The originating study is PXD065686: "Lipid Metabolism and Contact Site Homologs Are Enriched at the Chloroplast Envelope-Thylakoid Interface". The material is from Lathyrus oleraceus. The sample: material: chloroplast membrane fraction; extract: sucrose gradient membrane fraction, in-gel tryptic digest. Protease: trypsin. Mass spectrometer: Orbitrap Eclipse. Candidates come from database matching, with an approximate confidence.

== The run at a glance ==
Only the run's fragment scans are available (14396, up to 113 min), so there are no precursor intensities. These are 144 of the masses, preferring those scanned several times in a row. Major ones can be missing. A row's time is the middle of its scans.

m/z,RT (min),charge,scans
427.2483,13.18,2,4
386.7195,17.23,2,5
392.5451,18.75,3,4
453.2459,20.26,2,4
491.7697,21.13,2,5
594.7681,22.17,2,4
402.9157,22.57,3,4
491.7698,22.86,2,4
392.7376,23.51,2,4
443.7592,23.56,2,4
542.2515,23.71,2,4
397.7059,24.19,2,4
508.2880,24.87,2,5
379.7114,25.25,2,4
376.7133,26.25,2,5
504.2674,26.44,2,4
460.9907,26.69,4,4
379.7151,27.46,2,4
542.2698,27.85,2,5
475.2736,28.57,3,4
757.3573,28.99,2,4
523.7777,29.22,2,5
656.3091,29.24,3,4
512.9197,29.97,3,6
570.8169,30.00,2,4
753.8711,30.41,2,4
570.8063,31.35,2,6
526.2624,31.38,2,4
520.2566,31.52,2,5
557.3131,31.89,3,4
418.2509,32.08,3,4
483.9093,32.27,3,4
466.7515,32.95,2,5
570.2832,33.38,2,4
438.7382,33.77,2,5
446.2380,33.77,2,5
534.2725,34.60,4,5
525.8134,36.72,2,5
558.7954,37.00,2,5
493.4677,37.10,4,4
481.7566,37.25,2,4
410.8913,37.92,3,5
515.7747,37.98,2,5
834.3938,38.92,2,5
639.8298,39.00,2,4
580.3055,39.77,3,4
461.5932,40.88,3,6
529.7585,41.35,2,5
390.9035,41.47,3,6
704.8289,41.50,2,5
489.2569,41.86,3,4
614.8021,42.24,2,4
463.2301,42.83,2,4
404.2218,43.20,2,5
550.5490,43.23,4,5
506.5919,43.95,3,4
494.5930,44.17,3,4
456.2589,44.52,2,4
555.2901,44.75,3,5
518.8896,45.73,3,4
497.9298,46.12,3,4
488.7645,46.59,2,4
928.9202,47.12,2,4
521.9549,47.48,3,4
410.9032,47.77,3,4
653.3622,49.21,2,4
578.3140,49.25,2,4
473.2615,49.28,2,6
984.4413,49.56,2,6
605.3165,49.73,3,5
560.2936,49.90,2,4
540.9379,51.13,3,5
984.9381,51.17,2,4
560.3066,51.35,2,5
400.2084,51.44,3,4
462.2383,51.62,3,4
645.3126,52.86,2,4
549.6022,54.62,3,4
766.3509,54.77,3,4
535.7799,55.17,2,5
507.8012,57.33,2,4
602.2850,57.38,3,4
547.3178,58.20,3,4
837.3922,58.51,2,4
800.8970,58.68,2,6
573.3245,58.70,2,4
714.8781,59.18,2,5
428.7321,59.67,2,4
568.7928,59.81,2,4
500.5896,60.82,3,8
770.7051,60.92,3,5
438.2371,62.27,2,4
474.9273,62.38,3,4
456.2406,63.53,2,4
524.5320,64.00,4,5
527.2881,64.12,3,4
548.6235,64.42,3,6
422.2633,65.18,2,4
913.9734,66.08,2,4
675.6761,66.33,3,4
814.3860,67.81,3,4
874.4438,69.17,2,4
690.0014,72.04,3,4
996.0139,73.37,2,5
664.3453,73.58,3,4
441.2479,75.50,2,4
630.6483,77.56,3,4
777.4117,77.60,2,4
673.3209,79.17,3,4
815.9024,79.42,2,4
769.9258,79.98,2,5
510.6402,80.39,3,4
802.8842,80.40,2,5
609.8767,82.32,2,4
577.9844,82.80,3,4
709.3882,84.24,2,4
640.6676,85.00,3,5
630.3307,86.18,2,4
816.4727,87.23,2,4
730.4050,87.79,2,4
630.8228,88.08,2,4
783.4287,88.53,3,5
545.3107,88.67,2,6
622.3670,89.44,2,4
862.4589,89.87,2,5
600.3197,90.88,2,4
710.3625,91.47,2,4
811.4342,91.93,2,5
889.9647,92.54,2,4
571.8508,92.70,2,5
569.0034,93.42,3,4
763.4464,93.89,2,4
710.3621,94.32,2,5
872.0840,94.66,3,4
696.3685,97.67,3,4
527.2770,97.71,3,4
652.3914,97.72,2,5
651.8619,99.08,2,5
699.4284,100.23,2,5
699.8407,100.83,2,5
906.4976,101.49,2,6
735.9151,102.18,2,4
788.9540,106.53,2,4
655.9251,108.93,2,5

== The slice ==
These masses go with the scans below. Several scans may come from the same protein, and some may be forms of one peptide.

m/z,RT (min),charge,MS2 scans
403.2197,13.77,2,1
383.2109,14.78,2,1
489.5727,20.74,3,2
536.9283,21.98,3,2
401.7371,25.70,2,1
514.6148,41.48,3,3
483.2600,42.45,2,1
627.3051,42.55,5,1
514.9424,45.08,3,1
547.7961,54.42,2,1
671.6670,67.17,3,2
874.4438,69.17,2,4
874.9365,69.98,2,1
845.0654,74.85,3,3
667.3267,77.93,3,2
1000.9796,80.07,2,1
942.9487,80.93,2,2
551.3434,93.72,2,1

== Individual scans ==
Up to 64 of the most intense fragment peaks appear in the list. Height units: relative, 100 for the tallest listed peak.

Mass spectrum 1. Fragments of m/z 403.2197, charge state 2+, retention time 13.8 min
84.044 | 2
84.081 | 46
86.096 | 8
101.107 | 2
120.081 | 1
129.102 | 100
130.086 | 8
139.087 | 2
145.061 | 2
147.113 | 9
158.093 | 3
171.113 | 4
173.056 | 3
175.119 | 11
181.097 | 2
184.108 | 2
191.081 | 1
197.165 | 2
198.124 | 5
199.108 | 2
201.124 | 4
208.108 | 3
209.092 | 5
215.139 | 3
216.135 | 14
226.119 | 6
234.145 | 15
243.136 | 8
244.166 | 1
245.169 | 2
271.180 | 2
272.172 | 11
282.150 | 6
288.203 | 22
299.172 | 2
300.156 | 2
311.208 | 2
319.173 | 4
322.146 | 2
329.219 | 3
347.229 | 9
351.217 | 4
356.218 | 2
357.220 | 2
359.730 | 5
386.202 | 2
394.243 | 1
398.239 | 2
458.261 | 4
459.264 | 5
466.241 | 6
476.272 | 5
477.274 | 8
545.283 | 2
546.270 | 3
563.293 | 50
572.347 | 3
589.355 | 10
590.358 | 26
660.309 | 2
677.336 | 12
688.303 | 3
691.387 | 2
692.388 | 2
Candidate sequences:
  KNPFSGR (0.98)
Fragment annotation: 84.081 K-NH3 immonium, 101.107 a1, 120.081 F immonium, 158.093 y1-NH3, 175.119 y1, 226.119 b2-NH3, 282.150 y5^2, 319.173 y3, 466.241 y4, 545.283 y5-H2O, 546.270 y5-NH3, 563.293 y5, 660.309 y6-NH3, 677.336 y6
Likely co-fragmented peptide: KLSELSK, 2+, precursor 402.75. Ions: 147.113 y1, 234.145 y2, 329.219 b3, 347.229 y3, 458.261 b4, 476.272 y4

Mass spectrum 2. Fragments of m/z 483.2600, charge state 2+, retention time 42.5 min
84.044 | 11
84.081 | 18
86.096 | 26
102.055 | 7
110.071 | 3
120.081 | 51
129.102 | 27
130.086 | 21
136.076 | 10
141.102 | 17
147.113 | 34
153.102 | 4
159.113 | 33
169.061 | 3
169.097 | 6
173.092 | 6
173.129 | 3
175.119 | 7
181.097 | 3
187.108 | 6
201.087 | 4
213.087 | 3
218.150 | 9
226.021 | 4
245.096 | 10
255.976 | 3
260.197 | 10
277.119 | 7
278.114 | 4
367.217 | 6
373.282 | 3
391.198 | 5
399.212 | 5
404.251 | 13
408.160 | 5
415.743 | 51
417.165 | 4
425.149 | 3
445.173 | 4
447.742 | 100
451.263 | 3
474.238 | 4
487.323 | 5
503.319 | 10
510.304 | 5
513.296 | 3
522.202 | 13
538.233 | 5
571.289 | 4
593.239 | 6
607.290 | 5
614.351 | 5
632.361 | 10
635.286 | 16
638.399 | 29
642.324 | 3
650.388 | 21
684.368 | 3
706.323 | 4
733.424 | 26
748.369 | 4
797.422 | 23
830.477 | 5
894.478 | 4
Candidate sequences:
  APM(+15.99)YNLLK (0.99)
Fragment annotation: 84.081 K-NH3 immonium, 86.096 L/I immonium, 129.102 y1-H2O, 130.086 y1-NH3, 136.076 Y immonium, 141.102 a2, 147.113 y1, 169.097 b2, 260.197 y2, 367.217 y6-CH4SO^2, 373.282 y3, 391.198 internal YNL, 399.212 y6^2, 408.160 internal PM(+15.99)Y, 415.743 y7-CH4SO^2, 425.149 internal M(+15.99)YN, 447.742 y7^2, 451.263 p-CH4SO^2, 487.323 y4, 522.202 internal PM(+15.99)YN, 538.233 internal M(+15.99)YNL, 593.239 b5, 635.286 internal PM(+15.99)YNL, 642.324 b6-CH4SO, 650.388 y5, 706.323 b6, 733.424 y6-CH4SO, 748.369 internal PM(+15.99)YNLL, 797.422 y6, 830.477 y7-CH4SO, 894.478 y7

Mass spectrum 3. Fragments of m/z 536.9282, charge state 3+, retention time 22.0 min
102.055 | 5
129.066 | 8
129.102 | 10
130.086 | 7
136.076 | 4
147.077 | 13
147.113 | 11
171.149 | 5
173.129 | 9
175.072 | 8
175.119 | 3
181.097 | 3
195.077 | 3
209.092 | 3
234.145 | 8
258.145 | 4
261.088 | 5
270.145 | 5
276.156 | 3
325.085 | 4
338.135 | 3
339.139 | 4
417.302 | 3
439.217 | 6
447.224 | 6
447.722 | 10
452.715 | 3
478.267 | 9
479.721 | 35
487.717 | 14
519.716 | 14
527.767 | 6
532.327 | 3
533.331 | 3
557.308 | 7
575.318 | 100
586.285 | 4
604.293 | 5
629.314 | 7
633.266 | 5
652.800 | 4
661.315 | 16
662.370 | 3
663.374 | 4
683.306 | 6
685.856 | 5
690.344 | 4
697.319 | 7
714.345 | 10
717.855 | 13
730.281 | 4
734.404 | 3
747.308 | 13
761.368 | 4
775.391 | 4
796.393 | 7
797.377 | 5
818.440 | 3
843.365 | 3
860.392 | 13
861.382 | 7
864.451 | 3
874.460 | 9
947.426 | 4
Candidate sequences:
  SSLNNQM(+15.99)KDPPFSK (0.99)
Fragment annotation: 129.102 y1-H2O, 130.086 y1-NH3, 147.077 a2, 147.113 y1, 175.072 b2, 234.145 y2, 270.145 b3-H2O, 478.267 y4, 557.308 y5-H2O, 575.318 y5, 604.293 y10^2, 629.314 y11-CH4SO^2, 652.800 y11-NH3^2, 661.315 y11^2, 685.856 y12-CH4SO^2, 690.344 y6, 717.855 y12^2, 761.368 y13^2, 818.440 y7
Likely co-fragmented peptide: NPM(+15.99)QFYEK, 2+, precursor 536.74. Ions: 276.156 y2, 439.217 y3, 586.285 y4, 714.345 y5, 861.382 y6

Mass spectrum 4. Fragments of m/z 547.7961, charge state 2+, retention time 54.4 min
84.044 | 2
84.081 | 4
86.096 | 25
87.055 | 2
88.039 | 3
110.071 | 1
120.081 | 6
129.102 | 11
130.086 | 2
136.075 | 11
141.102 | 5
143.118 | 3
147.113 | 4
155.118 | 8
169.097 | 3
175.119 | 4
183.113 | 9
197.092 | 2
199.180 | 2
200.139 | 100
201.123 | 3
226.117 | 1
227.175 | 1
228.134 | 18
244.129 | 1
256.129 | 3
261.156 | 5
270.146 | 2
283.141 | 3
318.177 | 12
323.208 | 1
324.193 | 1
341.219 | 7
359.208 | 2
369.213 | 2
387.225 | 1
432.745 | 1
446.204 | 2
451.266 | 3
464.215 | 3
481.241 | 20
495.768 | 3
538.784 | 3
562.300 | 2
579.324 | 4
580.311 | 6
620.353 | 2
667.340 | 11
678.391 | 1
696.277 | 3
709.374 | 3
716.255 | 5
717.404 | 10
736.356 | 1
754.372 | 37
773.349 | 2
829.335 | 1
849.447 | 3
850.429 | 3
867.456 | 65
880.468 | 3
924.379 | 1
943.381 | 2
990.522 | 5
Candidate sequences:
  NILSSVYGNK (0.99)
Fragment annotation: 84.081 K-NH3 immonium, 86.096 L/I immonium, 87.055 a1, 129.102 y1-H2O, 130.086 y1-NH3, 136.075 Y immonium, 147.113 y1, 183.113 internal LS-H2O, 199.180 internal IL-CO, 200.139 a2, 201.123 internal LS, 227.175 internal IL, 228.134 b2, 244.129 y2-NH3, 261.156 y2, 318.177 y3, 323.208 b3-H2O, 324.193 b3-NH3, 341.219 b3, 387.225 internal LSSV, 464.215 y4-NH3, 481.241 y4, 580.311 y5, 667.340 y6, 736.356 y7-H2O, 754.372 y7, 849.447 y8-H2O, 850.429 y8-NH3, 867.456 y8

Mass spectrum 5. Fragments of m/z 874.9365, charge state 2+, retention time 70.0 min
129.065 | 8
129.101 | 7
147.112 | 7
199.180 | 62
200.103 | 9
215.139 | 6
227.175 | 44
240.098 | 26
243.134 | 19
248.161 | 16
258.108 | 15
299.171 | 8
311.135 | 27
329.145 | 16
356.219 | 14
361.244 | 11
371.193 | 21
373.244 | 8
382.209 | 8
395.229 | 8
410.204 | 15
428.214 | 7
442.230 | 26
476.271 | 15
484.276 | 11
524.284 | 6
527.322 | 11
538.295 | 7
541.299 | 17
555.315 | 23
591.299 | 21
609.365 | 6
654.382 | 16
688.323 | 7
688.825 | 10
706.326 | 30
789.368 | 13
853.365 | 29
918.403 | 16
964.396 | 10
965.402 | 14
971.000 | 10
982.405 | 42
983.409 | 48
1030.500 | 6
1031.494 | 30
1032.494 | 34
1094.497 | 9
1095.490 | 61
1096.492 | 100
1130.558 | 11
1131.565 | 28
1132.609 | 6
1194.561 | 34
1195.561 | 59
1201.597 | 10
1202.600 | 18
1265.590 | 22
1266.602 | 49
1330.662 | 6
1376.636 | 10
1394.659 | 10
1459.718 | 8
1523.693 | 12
Candidate sequences:
  ILEQAVLEM(+15.99)N(+0.98)DDLTK (0.99)
Fragment annotation: 129.101 y1-H2O, 147.112 y1, 199.180 a2, 227.175 b2, 248.161 y2, 299.171 internal QAV, 311.135 internal EQA-H2O, 329.145 internal EQA, 356.219 b3, 361.244 y3, 371.193 internal LEQ, 428.214 internal EQAV, 442.230 internal LEQA, 476.271 y4, 484.276 b4, 527.322 a5, 555.315 b5, 591.299 y5, 654.382 b6, 706.326 y6, 789.368 y7-CH4SO, 853.365 y7, 918.403 y8-CH4SO, 964.396 y8-H2O, 982.405 y8, 983.409 y8+i, 1031.494 y9-CH4SO, 1032.494 y9-CH4SO+i, 1095.490 y9, 1130.558 y10-CH4SO, 1194.561 y10, 1201.597 y11-CH4SO, 1265.590 y11, 1376.636 y12-NH3

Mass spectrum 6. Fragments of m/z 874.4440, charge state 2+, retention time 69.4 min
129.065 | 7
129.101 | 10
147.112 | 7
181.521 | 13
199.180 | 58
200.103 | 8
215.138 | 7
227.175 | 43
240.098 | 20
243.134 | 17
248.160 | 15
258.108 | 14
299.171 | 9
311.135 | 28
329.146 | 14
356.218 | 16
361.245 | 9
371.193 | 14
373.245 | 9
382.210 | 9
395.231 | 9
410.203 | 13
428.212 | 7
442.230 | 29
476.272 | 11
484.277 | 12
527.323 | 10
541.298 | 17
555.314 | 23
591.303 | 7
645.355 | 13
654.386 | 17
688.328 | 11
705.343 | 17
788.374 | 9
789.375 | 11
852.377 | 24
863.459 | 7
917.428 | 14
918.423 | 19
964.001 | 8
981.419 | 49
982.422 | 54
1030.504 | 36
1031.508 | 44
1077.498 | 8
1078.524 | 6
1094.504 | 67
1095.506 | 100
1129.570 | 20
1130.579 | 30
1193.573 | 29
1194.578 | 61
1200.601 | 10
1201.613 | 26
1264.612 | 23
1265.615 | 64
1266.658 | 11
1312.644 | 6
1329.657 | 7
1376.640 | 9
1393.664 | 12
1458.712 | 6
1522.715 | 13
Against scan 5, the neutral mass is about 0.99 Da lighter. The peaks in common include scan 5's b4, b5, b6, y1, y2, y3, y4 and y5. Shifted by that mass: that scan's y6 to 705.343, y7 to 852.377, y8 to 981.419, y9 to 1094.504, y10 to 1193.573.
Candidate sequences:
  ILEQAVLEM(+15.99)NDDLTK (0.99)
Fragment annotation: 129.101 y1-H2O, 147.112 y1, 199.180 a2, 227.175 b2, 248.160 y2, 299.171 internal QAV, 311.135 internal EQA-H2O, 329.146 internal EQA, 356.218 b3, 361.245 y3, 371.193 internal LEQ, 428.212 internal EQAV, 442.230 internal LEQA, 476.272 y4, 484.277 b4, 527.323 a5, 555.314 b5, 591.303 y5, 654.386 b6, 705.343 y6, 788.374 y7-CH4SO, 852.377 y7, 917.428 y8-CH4SO, 981.419 y8, 982.422 y8+i, 1030.504 y9-CH4SO, 1031.508 y9-CH4SO+i, 1094.504 y9, 1129.570 y10-CH4SO, 1193.573 y10, 1264.612 y11

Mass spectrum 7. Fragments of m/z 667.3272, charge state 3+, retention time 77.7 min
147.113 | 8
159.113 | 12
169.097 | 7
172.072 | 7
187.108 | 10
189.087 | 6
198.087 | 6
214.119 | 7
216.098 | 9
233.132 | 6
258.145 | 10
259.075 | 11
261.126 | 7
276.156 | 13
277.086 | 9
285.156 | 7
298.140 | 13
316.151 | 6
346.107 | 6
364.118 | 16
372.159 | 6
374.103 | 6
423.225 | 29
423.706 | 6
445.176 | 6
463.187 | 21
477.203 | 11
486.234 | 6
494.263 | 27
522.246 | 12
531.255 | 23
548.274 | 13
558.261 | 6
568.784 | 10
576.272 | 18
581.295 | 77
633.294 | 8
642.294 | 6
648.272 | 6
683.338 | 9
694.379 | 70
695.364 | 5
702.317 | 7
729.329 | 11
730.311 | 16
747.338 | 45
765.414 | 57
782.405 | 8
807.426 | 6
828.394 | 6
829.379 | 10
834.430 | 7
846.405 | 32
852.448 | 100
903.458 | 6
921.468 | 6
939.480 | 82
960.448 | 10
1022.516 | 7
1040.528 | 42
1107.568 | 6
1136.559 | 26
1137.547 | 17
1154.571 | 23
Candidate sequences:
  VSEM(+15.99)LGNVNTSSALSAFEK (0.99)
Fragment annotation: 147.113 y1, 159.113 a2, 169.097 b2-H2O, 172.072 internal GN, 187.108 b2, 189.087 internal TS, 198.087 internal NT-H2O, 214.119 internal NV, 216.098 internal NT, 233.132 internal M(+15.99)L-CO, 258.145 y2-H2O, 259.075 internal EM(+15.99)-H2O, 261.126 internal M(+15.99)L, 276.156 y2, 277.086 internal EM(+15.99), 285.156 internal LGN, 298.140 b3-H2O, 316.151 b3, 346.107 internal SEM(+15.99)-H2O, 364.118 internal SEM(+15.99), 423.225 y3, 445.176 b4-H2O, 463.187 b4, 477.203 internal SEM(+15.99)L, 494.263 y4, 548.274 a5, 558.261 b5-H2O, 568.784 y11-H2O^2, 576.272 b5, 581.295 y5, 633.294 b6, 683.338 b7-CH4SO, 694.379 y6, 729.329 b7-H2O, 730.311 b7-NH3, 747.338 b7, 765.414 y7, 782.405 b8-CH4SO, 828.394 b8-H2O, 829.379 b8-NH3, 834.430 y8-H2O, 846.405 b8, 852.448 y8, 921.468 y9-H2O, 939.480 y9, 960.448 b9, 1022.516 y10-H2O, 1040.528 y10, 1136.559 y11-H2O, 1137.547 y11-NH3, 1154.571 y11

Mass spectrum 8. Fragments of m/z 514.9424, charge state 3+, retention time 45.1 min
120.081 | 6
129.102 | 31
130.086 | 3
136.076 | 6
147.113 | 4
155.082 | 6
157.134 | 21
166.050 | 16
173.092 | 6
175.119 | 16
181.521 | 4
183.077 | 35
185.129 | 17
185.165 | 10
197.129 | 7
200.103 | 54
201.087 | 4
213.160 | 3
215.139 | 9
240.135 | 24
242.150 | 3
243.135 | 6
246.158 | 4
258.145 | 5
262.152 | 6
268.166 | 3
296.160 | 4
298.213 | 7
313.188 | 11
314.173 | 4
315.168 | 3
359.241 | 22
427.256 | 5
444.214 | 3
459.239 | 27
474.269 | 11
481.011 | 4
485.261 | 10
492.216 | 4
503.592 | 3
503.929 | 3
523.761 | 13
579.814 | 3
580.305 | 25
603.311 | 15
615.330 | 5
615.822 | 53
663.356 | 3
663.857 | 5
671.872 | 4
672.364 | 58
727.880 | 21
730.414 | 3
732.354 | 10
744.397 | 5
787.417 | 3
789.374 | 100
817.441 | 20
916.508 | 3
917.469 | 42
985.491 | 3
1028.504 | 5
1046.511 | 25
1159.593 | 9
Candidate sequences:
  AQLALQ(+0.98)KGEEDLAR (0.99)
Fragment annotation: 157.134 internal LA-CO, 175.119 y1, 183.077 b2-NH3, 185.129 internal LA, 200.103 b2, 215.139 internal LQ(+0.98)-CO, 242.150 internal QL, 243.135 internal LQ(+0.98), 246.158 y2, 258.145 internal Q(+0.98)K, 296.160 b3-NH3, 298.213 internal LAL, 313.188 b3, 314.173 internal ALQ(+0.98), 315.168 internal Q(+0.98)KG, 359.241 y3, 427.256 internal LALQ(+0.98), 444.214 internal Q(+0.98)KGE, 459.239 y8^2, 474.269 y4, 523.761 y9^2, 580.305 y10^2, 603.311 y5, 615.822 y11^2, 663.356 y12-H2O^2, 663.857 y12-NH3^2, 672.364 y12^2, 727.880 y13-NH3^2, 732.354 y6, 789.374 y7, 917.469 y8, 1028.504 y9-H2O, 1046.511 y9, 1159.593 y10

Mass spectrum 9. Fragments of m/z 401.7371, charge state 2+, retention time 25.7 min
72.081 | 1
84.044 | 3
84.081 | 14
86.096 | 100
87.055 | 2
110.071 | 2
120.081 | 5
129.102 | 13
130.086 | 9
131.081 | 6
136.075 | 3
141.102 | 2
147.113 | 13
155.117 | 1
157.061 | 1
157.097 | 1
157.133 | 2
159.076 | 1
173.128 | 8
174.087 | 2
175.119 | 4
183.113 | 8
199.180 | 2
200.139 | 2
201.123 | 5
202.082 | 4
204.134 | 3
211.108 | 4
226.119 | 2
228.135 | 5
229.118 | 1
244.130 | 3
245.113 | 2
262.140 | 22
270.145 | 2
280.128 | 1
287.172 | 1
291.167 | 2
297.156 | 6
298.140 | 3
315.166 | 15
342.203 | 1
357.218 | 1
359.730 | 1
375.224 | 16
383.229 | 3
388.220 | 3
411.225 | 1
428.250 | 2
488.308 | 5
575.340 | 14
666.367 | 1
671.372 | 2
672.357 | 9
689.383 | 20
Candidate sequences:
  INSLIDK (0.98)
Fragment annotation: 84.081 K-NH3 immonium, 86.096 L/I immonium, 87.055 N immonium, 129.102 y1-H2O, 130.086 y1-NH3, 147.113 y1, 173.128 internal SL-CO, 174.087 internal NS-CO, 183.113 internal SL-H2O, 200.139 a2, 201.123 internal SL, 202.082 internal NS, 211.108 b2-NH3, 228.135 b2, 229.118 internal ID, 244.130 y2-H2O, 245.113 y2-NH3, 262.140 y2, 287.172 a3, 297.156 b3-H2O, 298.140 b3-NH3, 315.166 b3, 342.203 internal LID, 357.218 y3-H2O, 375.224 y3, 411.225 b4-NH3, 428.250 b4, 488.308 y4, 575.340 y5, 671.372 y6-H2O, 672.357 y6-NH3, 689.383 y6

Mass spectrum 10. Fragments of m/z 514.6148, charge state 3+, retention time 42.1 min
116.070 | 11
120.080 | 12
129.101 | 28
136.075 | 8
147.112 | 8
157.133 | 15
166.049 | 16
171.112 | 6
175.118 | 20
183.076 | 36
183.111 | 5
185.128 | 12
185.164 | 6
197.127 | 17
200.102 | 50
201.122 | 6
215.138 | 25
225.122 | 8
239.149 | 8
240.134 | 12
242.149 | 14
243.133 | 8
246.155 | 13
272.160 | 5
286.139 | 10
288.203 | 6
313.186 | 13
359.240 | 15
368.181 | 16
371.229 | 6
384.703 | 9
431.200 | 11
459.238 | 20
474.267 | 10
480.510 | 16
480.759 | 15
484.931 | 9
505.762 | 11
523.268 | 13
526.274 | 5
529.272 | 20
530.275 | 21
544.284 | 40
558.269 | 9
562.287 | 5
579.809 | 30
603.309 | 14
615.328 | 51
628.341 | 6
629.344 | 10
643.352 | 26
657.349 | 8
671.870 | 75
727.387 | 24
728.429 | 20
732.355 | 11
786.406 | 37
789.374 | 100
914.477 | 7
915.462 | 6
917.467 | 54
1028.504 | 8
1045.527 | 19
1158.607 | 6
Compared with scan 8, the neutral mass is about 0.98 Da lighter. Shared peaks include scan 8's y2, y3, y4, y5, y6, y7, y8 and y8^2. Moved by the same mass, divided by the ion's charge: that scan's y9 to 1045.527, y9^2 to 523.268, y10 to 1158.607, y10^2 to 579.809, y11^2 to 615.328.
Candidate sequences:
  AQLALQKGEEDLAR (0.99)
Fragment annotation: 157.133 internal LA-CO, 175.118 y1, 183.076 b2-NH3, 185.128 internal LA, 200.102 b2, 242.149 internal QL, 246.155 y2, 313.186 b3, 359.240 y3, 459.238 y8^2, 474.267 y4, 523.268 y9^2, 526.274 b10-NH3^2, 579.809 y10^2, 603.309 y5, 615.328 y11^2, 671.870 y12^2, 727.387 y13-NH3^2, 732.355 y6, 789.374 y7, 917.467 y8, 1028.504 y9-NH3, 1045.527 y9, 1158.607 y10

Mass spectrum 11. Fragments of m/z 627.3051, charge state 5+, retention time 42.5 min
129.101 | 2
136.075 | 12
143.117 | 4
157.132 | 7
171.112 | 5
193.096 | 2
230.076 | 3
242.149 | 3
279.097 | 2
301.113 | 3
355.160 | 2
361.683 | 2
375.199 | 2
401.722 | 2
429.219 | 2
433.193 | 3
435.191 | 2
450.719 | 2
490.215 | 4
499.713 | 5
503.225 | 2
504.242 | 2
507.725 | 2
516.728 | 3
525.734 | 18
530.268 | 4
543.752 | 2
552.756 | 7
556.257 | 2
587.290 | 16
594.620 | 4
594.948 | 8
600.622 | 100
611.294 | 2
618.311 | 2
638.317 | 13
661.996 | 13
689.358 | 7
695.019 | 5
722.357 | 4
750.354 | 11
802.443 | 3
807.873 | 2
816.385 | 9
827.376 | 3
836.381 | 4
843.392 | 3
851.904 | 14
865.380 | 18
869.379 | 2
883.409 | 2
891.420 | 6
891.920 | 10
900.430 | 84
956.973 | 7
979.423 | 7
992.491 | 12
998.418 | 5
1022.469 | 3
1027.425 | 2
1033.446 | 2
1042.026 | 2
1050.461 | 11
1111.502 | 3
Candidate sequences: no peptide assigned

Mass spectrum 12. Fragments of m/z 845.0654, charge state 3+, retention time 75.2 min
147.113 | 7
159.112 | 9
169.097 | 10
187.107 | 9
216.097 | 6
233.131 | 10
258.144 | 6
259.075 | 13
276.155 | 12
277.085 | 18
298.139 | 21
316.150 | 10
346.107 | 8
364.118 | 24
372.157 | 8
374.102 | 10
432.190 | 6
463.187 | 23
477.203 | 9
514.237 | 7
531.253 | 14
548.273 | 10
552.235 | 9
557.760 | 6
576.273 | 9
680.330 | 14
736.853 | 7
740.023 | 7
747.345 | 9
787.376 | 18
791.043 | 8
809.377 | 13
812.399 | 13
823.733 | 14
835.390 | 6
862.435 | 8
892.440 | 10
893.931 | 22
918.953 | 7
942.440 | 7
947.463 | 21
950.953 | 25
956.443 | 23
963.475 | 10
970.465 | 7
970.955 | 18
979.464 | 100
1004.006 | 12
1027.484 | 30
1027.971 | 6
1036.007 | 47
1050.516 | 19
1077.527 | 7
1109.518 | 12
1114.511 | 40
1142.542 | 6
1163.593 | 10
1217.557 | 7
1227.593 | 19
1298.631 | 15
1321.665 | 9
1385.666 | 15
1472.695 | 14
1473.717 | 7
Against scan 7, this peptide measures about 533.21 Da heavier. The peaks in common include that scan's b2, b3, b4, b5, b7, y1 and y2. Shifted by that mass: that scan's y3 to 956.443 (y7 here), y4 to 1027.484 (y8 here), y5 to 1114.511 (y9 here), y6 to 1227.593 (y10 here), y7 to 1298.631 (y11 here).
Candidate sequences:
  VSEM(+15.99)LGNVNTSSALSAFEKM(+15.99)EEK (0.99)
Fragment annotation: 147.113 y1, 159.112 a2, 169.097 b2-H2O, 187.107 b2, 216.097 internal NT, 258.144 y2-H2O, 259.075 internal EM(+15.99)-H2O, 276.155 y2, 277.085 internal EM(+15.99), 298.139 b3-H2O, 316.150 b3, 346.107 internal SEM(+15.99)-H2O, 364.118 internal SEM(+15.99), 432.190 internal M(+15.99)LGN, 463.187 b4, 477.203 internal SEM(+15.99)L, 514.237 y8^2, 548.273 a5, 552.235 y4, 557.760 y9^2, 576.273 b5, 680.330 y5, 736.853 y13^2, 740.023 y20^3, 747.345 b7, 787.376 y14^2, 809.377 y6, 823.733 p-CH4SO^3, 835.390 y15-H2O^2, 892.440 y7-CH4SO, 893.931 y16^2, 918.953 y17-CH4SO^2, 942.440 b9-H2O, 947.463 y18-CH4SO^2, 950.953 y17^2, 956.443 y7, 963.475 y8-CH4SO, 970.465 y18-H2O^2, 970.955 y18-NH3^2, 979.464 y18^2, 1004.006 y19-CH4SO^2, 1027.484 y8, 1036.007 y19^2, 1050.516 y9-CH4SO, 1077.527 y20-CH4SO^2, 1109.518 y20^2, 1114.511 y9, 1163.593 y10-CH4SO, 1217.557 y22^2, 1227.593 y10, 1298.631 y11, 1321.665 y12-CH4SO, 1385.666 y12, 1472.695 y13

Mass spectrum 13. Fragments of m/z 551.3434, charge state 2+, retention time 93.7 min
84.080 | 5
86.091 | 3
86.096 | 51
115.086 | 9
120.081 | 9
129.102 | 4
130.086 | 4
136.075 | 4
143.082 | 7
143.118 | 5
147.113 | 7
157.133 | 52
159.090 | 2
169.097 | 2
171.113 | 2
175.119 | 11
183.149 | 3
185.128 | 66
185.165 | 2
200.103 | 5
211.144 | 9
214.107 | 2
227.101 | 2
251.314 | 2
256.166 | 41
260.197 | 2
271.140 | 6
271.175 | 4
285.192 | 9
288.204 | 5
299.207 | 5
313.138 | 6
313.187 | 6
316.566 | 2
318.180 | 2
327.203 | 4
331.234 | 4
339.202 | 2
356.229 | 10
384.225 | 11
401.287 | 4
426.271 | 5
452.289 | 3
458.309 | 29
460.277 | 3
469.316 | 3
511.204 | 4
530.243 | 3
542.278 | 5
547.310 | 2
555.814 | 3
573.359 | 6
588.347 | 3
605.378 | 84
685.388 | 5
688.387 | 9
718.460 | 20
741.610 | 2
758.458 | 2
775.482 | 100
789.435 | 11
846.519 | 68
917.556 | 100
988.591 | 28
Candidate sequences:
  LAAAGIFGILR (0.99)
Fragment annotation: 86.096 L/I immonium, 115.086 internal AA-CO, 120.081 F immonium, 143.082 internal AA, 143.118 internal GI-CO, 157.133 a2, 171.113 internal GI, 175.119 y1, 185.128 b2, 200.103 internal AAG, 256.166 b3, 271.140 internal AAAG, 271.175 y2-NH3, 288.204 y2, 299.207 a4, 313.187 internal AAGI, 318.180 internal GIF, 327.203 b4, 356.229 a5, 384.225 b5, 401.287 y3, 458.309 y4, 588.347 y5-NH3, 605.378 y5, 718.460 y6, 758.458 y7-NH3, 775.482 y7, 846.519 y8, 917.556 y9, 988.591 y10

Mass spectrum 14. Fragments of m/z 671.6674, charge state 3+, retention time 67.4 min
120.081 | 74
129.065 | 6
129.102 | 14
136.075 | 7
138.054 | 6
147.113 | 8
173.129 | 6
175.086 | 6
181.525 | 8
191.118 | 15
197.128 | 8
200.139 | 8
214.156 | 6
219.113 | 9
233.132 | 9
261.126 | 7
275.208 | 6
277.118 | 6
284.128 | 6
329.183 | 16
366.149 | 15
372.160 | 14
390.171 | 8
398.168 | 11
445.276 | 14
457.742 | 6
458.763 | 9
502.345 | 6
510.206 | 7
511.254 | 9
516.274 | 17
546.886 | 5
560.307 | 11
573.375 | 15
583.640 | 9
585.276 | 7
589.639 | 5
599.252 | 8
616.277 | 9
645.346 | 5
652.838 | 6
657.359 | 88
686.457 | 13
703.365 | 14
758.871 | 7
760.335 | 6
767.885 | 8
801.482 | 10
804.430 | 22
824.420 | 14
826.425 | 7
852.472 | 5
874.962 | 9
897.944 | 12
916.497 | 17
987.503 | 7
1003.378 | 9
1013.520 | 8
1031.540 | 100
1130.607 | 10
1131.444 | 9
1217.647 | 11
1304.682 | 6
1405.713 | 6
Candidate sequences:
  FAM(+15.99)LETSSVDDDLANLKK (0.99)
Fragment annotation: 120.081 F immonium, 129.102 y1-H2O, 147.113 y1, 191.118 a2, 219.113 b2, 233.132 internal M(+15.99)L-CO, 261.126 internal M(+15.99)L, 275.208 y2, 366.149 b3, 372.160 internal M(+15.99)LE-H2O, 390.171 internal M(+15.99)LE, 458.763 y8^2, 516.274 y9^2, 573.375 y5, 652.838 y12^2, 686.457 y6, 703.365 y13^2, 758.871 y14-H2O^2, 767.885 y14^2, 801.482 y7, 824.420 y15^2, 897.944 y16^2, 1013.520 y9-H2O, 1031.540 y9, 1130.607 y10, 1217.647 y11, 1304.682 y12, 1405.713 y13

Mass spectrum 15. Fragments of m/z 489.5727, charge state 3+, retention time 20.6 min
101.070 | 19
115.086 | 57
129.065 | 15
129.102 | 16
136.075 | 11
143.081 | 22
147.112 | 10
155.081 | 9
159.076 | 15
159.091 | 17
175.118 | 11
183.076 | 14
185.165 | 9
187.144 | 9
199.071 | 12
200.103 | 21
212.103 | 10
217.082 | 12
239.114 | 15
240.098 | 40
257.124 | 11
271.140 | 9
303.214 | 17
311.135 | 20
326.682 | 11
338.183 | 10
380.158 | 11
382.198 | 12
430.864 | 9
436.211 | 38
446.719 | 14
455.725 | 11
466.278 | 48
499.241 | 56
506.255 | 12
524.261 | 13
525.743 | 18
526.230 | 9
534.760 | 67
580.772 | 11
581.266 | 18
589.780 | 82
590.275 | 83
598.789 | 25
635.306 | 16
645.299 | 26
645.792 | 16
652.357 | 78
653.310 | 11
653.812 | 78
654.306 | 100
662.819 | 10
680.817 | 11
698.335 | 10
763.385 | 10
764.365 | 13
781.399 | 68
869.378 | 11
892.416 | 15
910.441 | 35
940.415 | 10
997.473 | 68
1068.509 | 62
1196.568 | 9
Candidate sequences:
  AAQQASEEWYRK (0.99)
Fragment annotation: 101.070 Q immonium, 115.086 a2, 129.102 y1-H2O, 136.075 Y immonium, 143.081 b2, 147.112 y1, 159.076 internal AS, 159.091 W immonium, 199.071 internal SE-H2O, 200.103 internal AQ, 217.082 internal SE, 257.124 internal QQ, 271.140 b3, 303.214 y2, 326.682 y4^2, 382.198 y5-H2O^2, 446.719 y6-H2O^2, 455.725 y6^2, 466.278 y3, 499.241 y7^2, 506.255 internal WYR, 534.760 y8^2, 589.780 y9-H2O^2, 590.275 y9-NH3^2, 598.789 y9^2, 652.357 y4, 653.812 y10-H2O^2, 654.306 y10-NH3^2, 662.819 y10^2, 698.335 y11^2, 763.385 y5-H2O, 781.399 y5, 910.441 y6, 997.473 y7, 1068.509 y8, 1196.568 y9

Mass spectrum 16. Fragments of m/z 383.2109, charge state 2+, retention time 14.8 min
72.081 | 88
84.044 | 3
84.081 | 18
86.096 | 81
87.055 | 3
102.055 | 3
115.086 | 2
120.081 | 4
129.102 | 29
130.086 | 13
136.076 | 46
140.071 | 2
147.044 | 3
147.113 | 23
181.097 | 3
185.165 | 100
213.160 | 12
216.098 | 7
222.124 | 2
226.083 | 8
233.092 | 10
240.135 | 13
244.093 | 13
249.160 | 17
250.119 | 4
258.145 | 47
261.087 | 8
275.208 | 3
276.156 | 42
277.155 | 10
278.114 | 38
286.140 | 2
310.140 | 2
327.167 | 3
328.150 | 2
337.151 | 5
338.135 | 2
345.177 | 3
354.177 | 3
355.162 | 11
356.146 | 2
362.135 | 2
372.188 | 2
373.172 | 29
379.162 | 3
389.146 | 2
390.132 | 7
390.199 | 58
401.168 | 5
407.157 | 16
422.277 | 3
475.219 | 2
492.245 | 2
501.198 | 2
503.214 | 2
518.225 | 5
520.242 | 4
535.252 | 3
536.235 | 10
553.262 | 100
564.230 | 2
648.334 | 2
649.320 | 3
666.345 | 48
Candidate sequences:
  IVYGGEK (0.55)
  VIYGGEK (0.25)
Fragment annotation, assuming the first: 72.081 V immonium, 84.044 E-H2O immonium, 84.081 K-NH3 immonium, 86.096 L/I immonium, 102.055 E immonium, 129.102 y1-H2O, 130.086 y1-NH3, 136.076 Y immonium, 147.113 y1, 185.165 a2, 213.160 b2, 226.083 internal GGE-H2O, 244.093 internal GGE, 258.145 y2-H2O, 276.156 y2, 278.114 internal YGG, 372.188 y4-H2O, 373.172 y4-NH3, 390.199 y4, 407.157 internal YGGE, 535.252 y5-H2O, 536.235 y5-NH3, 553.262 y5

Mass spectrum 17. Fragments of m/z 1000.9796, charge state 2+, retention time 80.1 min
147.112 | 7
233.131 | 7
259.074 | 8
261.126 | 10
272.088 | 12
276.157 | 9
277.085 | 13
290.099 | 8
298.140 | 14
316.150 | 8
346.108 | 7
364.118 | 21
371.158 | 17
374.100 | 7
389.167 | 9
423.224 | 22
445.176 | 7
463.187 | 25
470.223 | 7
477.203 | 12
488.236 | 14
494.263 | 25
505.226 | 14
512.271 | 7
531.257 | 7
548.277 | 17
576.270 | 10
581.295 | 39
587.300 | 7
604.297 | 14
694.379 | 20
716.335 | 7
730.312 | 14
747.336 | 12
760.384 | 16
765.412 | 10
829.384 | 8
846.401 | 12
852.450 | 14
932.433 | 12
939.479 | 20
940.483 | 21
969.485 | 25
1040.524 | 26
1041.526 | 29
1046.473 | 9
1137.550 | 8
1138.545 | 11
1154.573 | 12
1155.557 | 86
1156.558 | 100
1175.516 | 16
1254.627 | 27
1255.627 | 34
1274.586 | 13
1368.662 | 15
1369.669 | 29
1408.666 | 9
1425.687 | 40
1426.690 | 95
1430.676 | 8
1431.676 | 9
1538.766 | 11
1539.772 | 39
Relative to scan 7, this peptide measures about 0.98 Da heavier. Shared peaks include scan 7's y3, y4, y5, y6, y7, y8, y9 and y10. Moved by the same mass: that scan's y11 to 1155.557.
Candidate sequences:
  VSEM(+15.99)LGNVN(+0.98)TSSALSAFEK (0.98)
Fragment annotation: 147.112 y1, 233.131 internal M(+15.99)L-CO, 259.074 internal EM(+15.99)-H2O, 261.126 internal M(+15.99)L, 276.157 y2, 277.085 internal EM(+15.99), 298.140 b3-H2O, 316.150 b3, 346.108 internal SEM(+15.99)-H2O, 364.118 internal SEM(+15.99), 423.224 y3, 445.176 b4-H2O, 463.187 b4, 477.203 internal SEM(+15.99)L, 494.263 y4, 512.271 b5-CH4SO, 548.277 a5, 576.270 b5, 581.295 y5, 694.379 y6, 730.312 b7-NH3, 747.336 b7, 765.412 y7, 829.384 b8-NH3, 846.401 b8, 852.450 y8, 939.479 y9, 940.483 y9+i, 1040.524 y10, 1041.526 y10+i, 1137.550 y11-H2O, 1138.545 y11-NH3, 1155.557 y11, 1156.558 y11+i, 1254.627 y12, 1255.627 y12+i, 1368.662 y13, 1408.666 y14-NH3, 1425.687 y14, 1538.766 y15

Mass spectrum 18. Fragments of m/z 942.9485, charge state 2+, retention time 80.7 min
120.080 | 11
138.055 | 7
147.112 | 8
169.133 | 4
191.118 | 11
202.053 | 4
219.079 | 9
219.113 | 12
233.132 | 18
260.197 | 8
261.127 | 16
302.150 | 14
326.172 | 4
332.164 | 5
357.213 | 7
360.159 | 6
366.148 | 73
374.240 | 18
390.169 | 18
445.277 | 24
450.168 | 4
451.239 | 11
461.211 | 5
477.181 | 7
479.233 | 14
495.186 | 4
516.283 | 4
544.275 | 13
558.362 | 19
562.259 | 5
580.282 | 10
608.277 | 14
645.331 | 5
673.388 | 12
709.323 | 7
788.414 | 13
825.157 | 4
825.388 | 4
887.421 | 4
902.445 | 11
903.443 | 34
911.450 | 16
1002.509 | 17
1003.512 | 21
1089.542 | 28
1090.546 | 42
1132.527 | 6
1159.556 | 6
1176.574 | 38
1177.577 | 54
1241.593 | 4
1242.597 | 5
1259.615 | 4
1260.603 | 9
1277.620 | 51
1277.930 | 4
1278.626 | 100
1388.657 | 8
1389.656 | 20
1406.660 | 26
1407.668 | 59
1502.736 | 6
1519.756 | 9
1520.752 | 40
Against scan 14, the neutral mass is about 128.10 Da lighter. The peaks in common include that scan's b2, b3 and y1. Moved by the same mass: scan 14's y5 to 445.277 (y4 here), y6 to 558.362 (y5 here), y7 to 673.388 (y6 here), y9 to 903.443 (y8 here), y10 to 1002.509 (y9 here).
Candidate sequences:
  FAM(+15.99)LETSSVDDDLANLK (0.99)
Fragment annotation: 120.080 F immonium, 147.112 y1, 191.118 a2, 219.079 internal AM(+15.99), 219.113 b2, 233.132 internal M(+15.99)L-CO, 260.197 y2, 261.127 internal M(+15.99)L, 302.150 b3-CH4SO, 332.164 internal AM(+15.99)L, 357.213 y3-NH3, 366.148 b3, 374.240 y3, 390.169 internal M(+15.99)LE, 445.277 y4, 451.239 a4, 479.233 b4, 544.275 b5-CH4SO, 558.362 y5, 580.282 y11-NH3^2, 608.277 b5, 673.388 y6, 709.323 b6, 788.414 y7, 825.388 y15-NH3^2, 903.443 y8, 1002.509 y9, 1089.542 y10, 1159.556 y11-NH3, 1176.574 y11, 1177.577 y11+i, 1259.615 y12-H2O, 1260.603 y12-NH3, 1277.620 y12, 1388.657 y13-H2O, 1406.660 y13, 1519.756 y14

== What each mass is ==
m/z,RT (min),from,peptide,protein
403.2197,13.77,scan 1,KNPFSGR,Peptidase S54 rhomboid domain-containing protein (A0A9D5AHF4)
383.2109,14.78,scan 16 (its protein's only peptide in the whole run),IVYGGEK (uncertain),"Aldehyde dehydrogenase 3 member H1 (A0A9D5BAT6), if the peptide is right (rests on one peptide)"
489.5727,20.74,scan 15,AAQQASEEWYRK,VIPP1
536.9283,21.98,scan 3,SSLNNQM(+15.99)KDPPFSK,Sister chromatid cohesion protein 1 (A0A9D4WI47)
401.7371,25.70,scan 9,INSLIDK,Peptidase S54 rhomboid domain-containing protein (A0A9D5AHF4)
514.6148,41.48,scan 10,AQLALQKGEEDLAR,VIPP1
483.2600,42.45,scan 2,APM(+15.99)YNLLK,Peptidase S54 rhomboid domain-containing protein (A0A9D5AHF4)
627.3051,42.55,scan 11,unassigned,-
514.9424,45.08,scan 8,AQLALQ(+0.98)KGEEDLAR,VIPP1
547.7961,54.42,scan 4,NILSSVYGNK,AB hydrolase-1 domain-containing protein (A0A9D4WA28)
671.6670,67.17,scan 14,FAM(+15.99)LETSSVDDDLANLKK,VIPP1
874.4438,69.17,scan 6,ILEQAVLEM(+15.99)NDDLTK,VIPP1
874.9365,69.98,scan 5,ILEQAVLEM(+15.99)N(+0.98)DDLTK,VIPP1
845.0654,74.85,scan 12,VSEM(+15.99)LGNVNTSSALSAFEKM(+15.99)EEK,VIPP1
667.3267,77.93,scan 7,VSEM(+15.99)LGNVNTSSALSAFEK,VIPP1
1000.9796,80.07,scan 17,VSEM(+15.99)LGNVN(+0.98)TSSALSAFEK,VIPP1
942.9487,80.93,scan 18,FAM(+15.99)LETSSVDDDLANLK,VIPP1
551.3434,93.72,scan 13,LAAAGIFGILR,Phosphotransferase (A0A9D4YPW2)

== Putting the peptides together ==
- Scans 1, 2 and 9: 3 peptides of Peptidase S54 rhomboid domain-containing protein (KIW84_056921, A0A9D5AHF4). These scans cover residues 123-129, 160-166 and 323-330 of its 338 residues.
- Scans 5, 6, 7, 8, 10, 12, 14, 15, 17 and 18: 7 peptides of Membrane-associated protein VIPP1, chloroplastic (VIPP1, Q03943). These scans cover residues 88-102, 123-148, 212-234 and 257-274 of its 323 residues.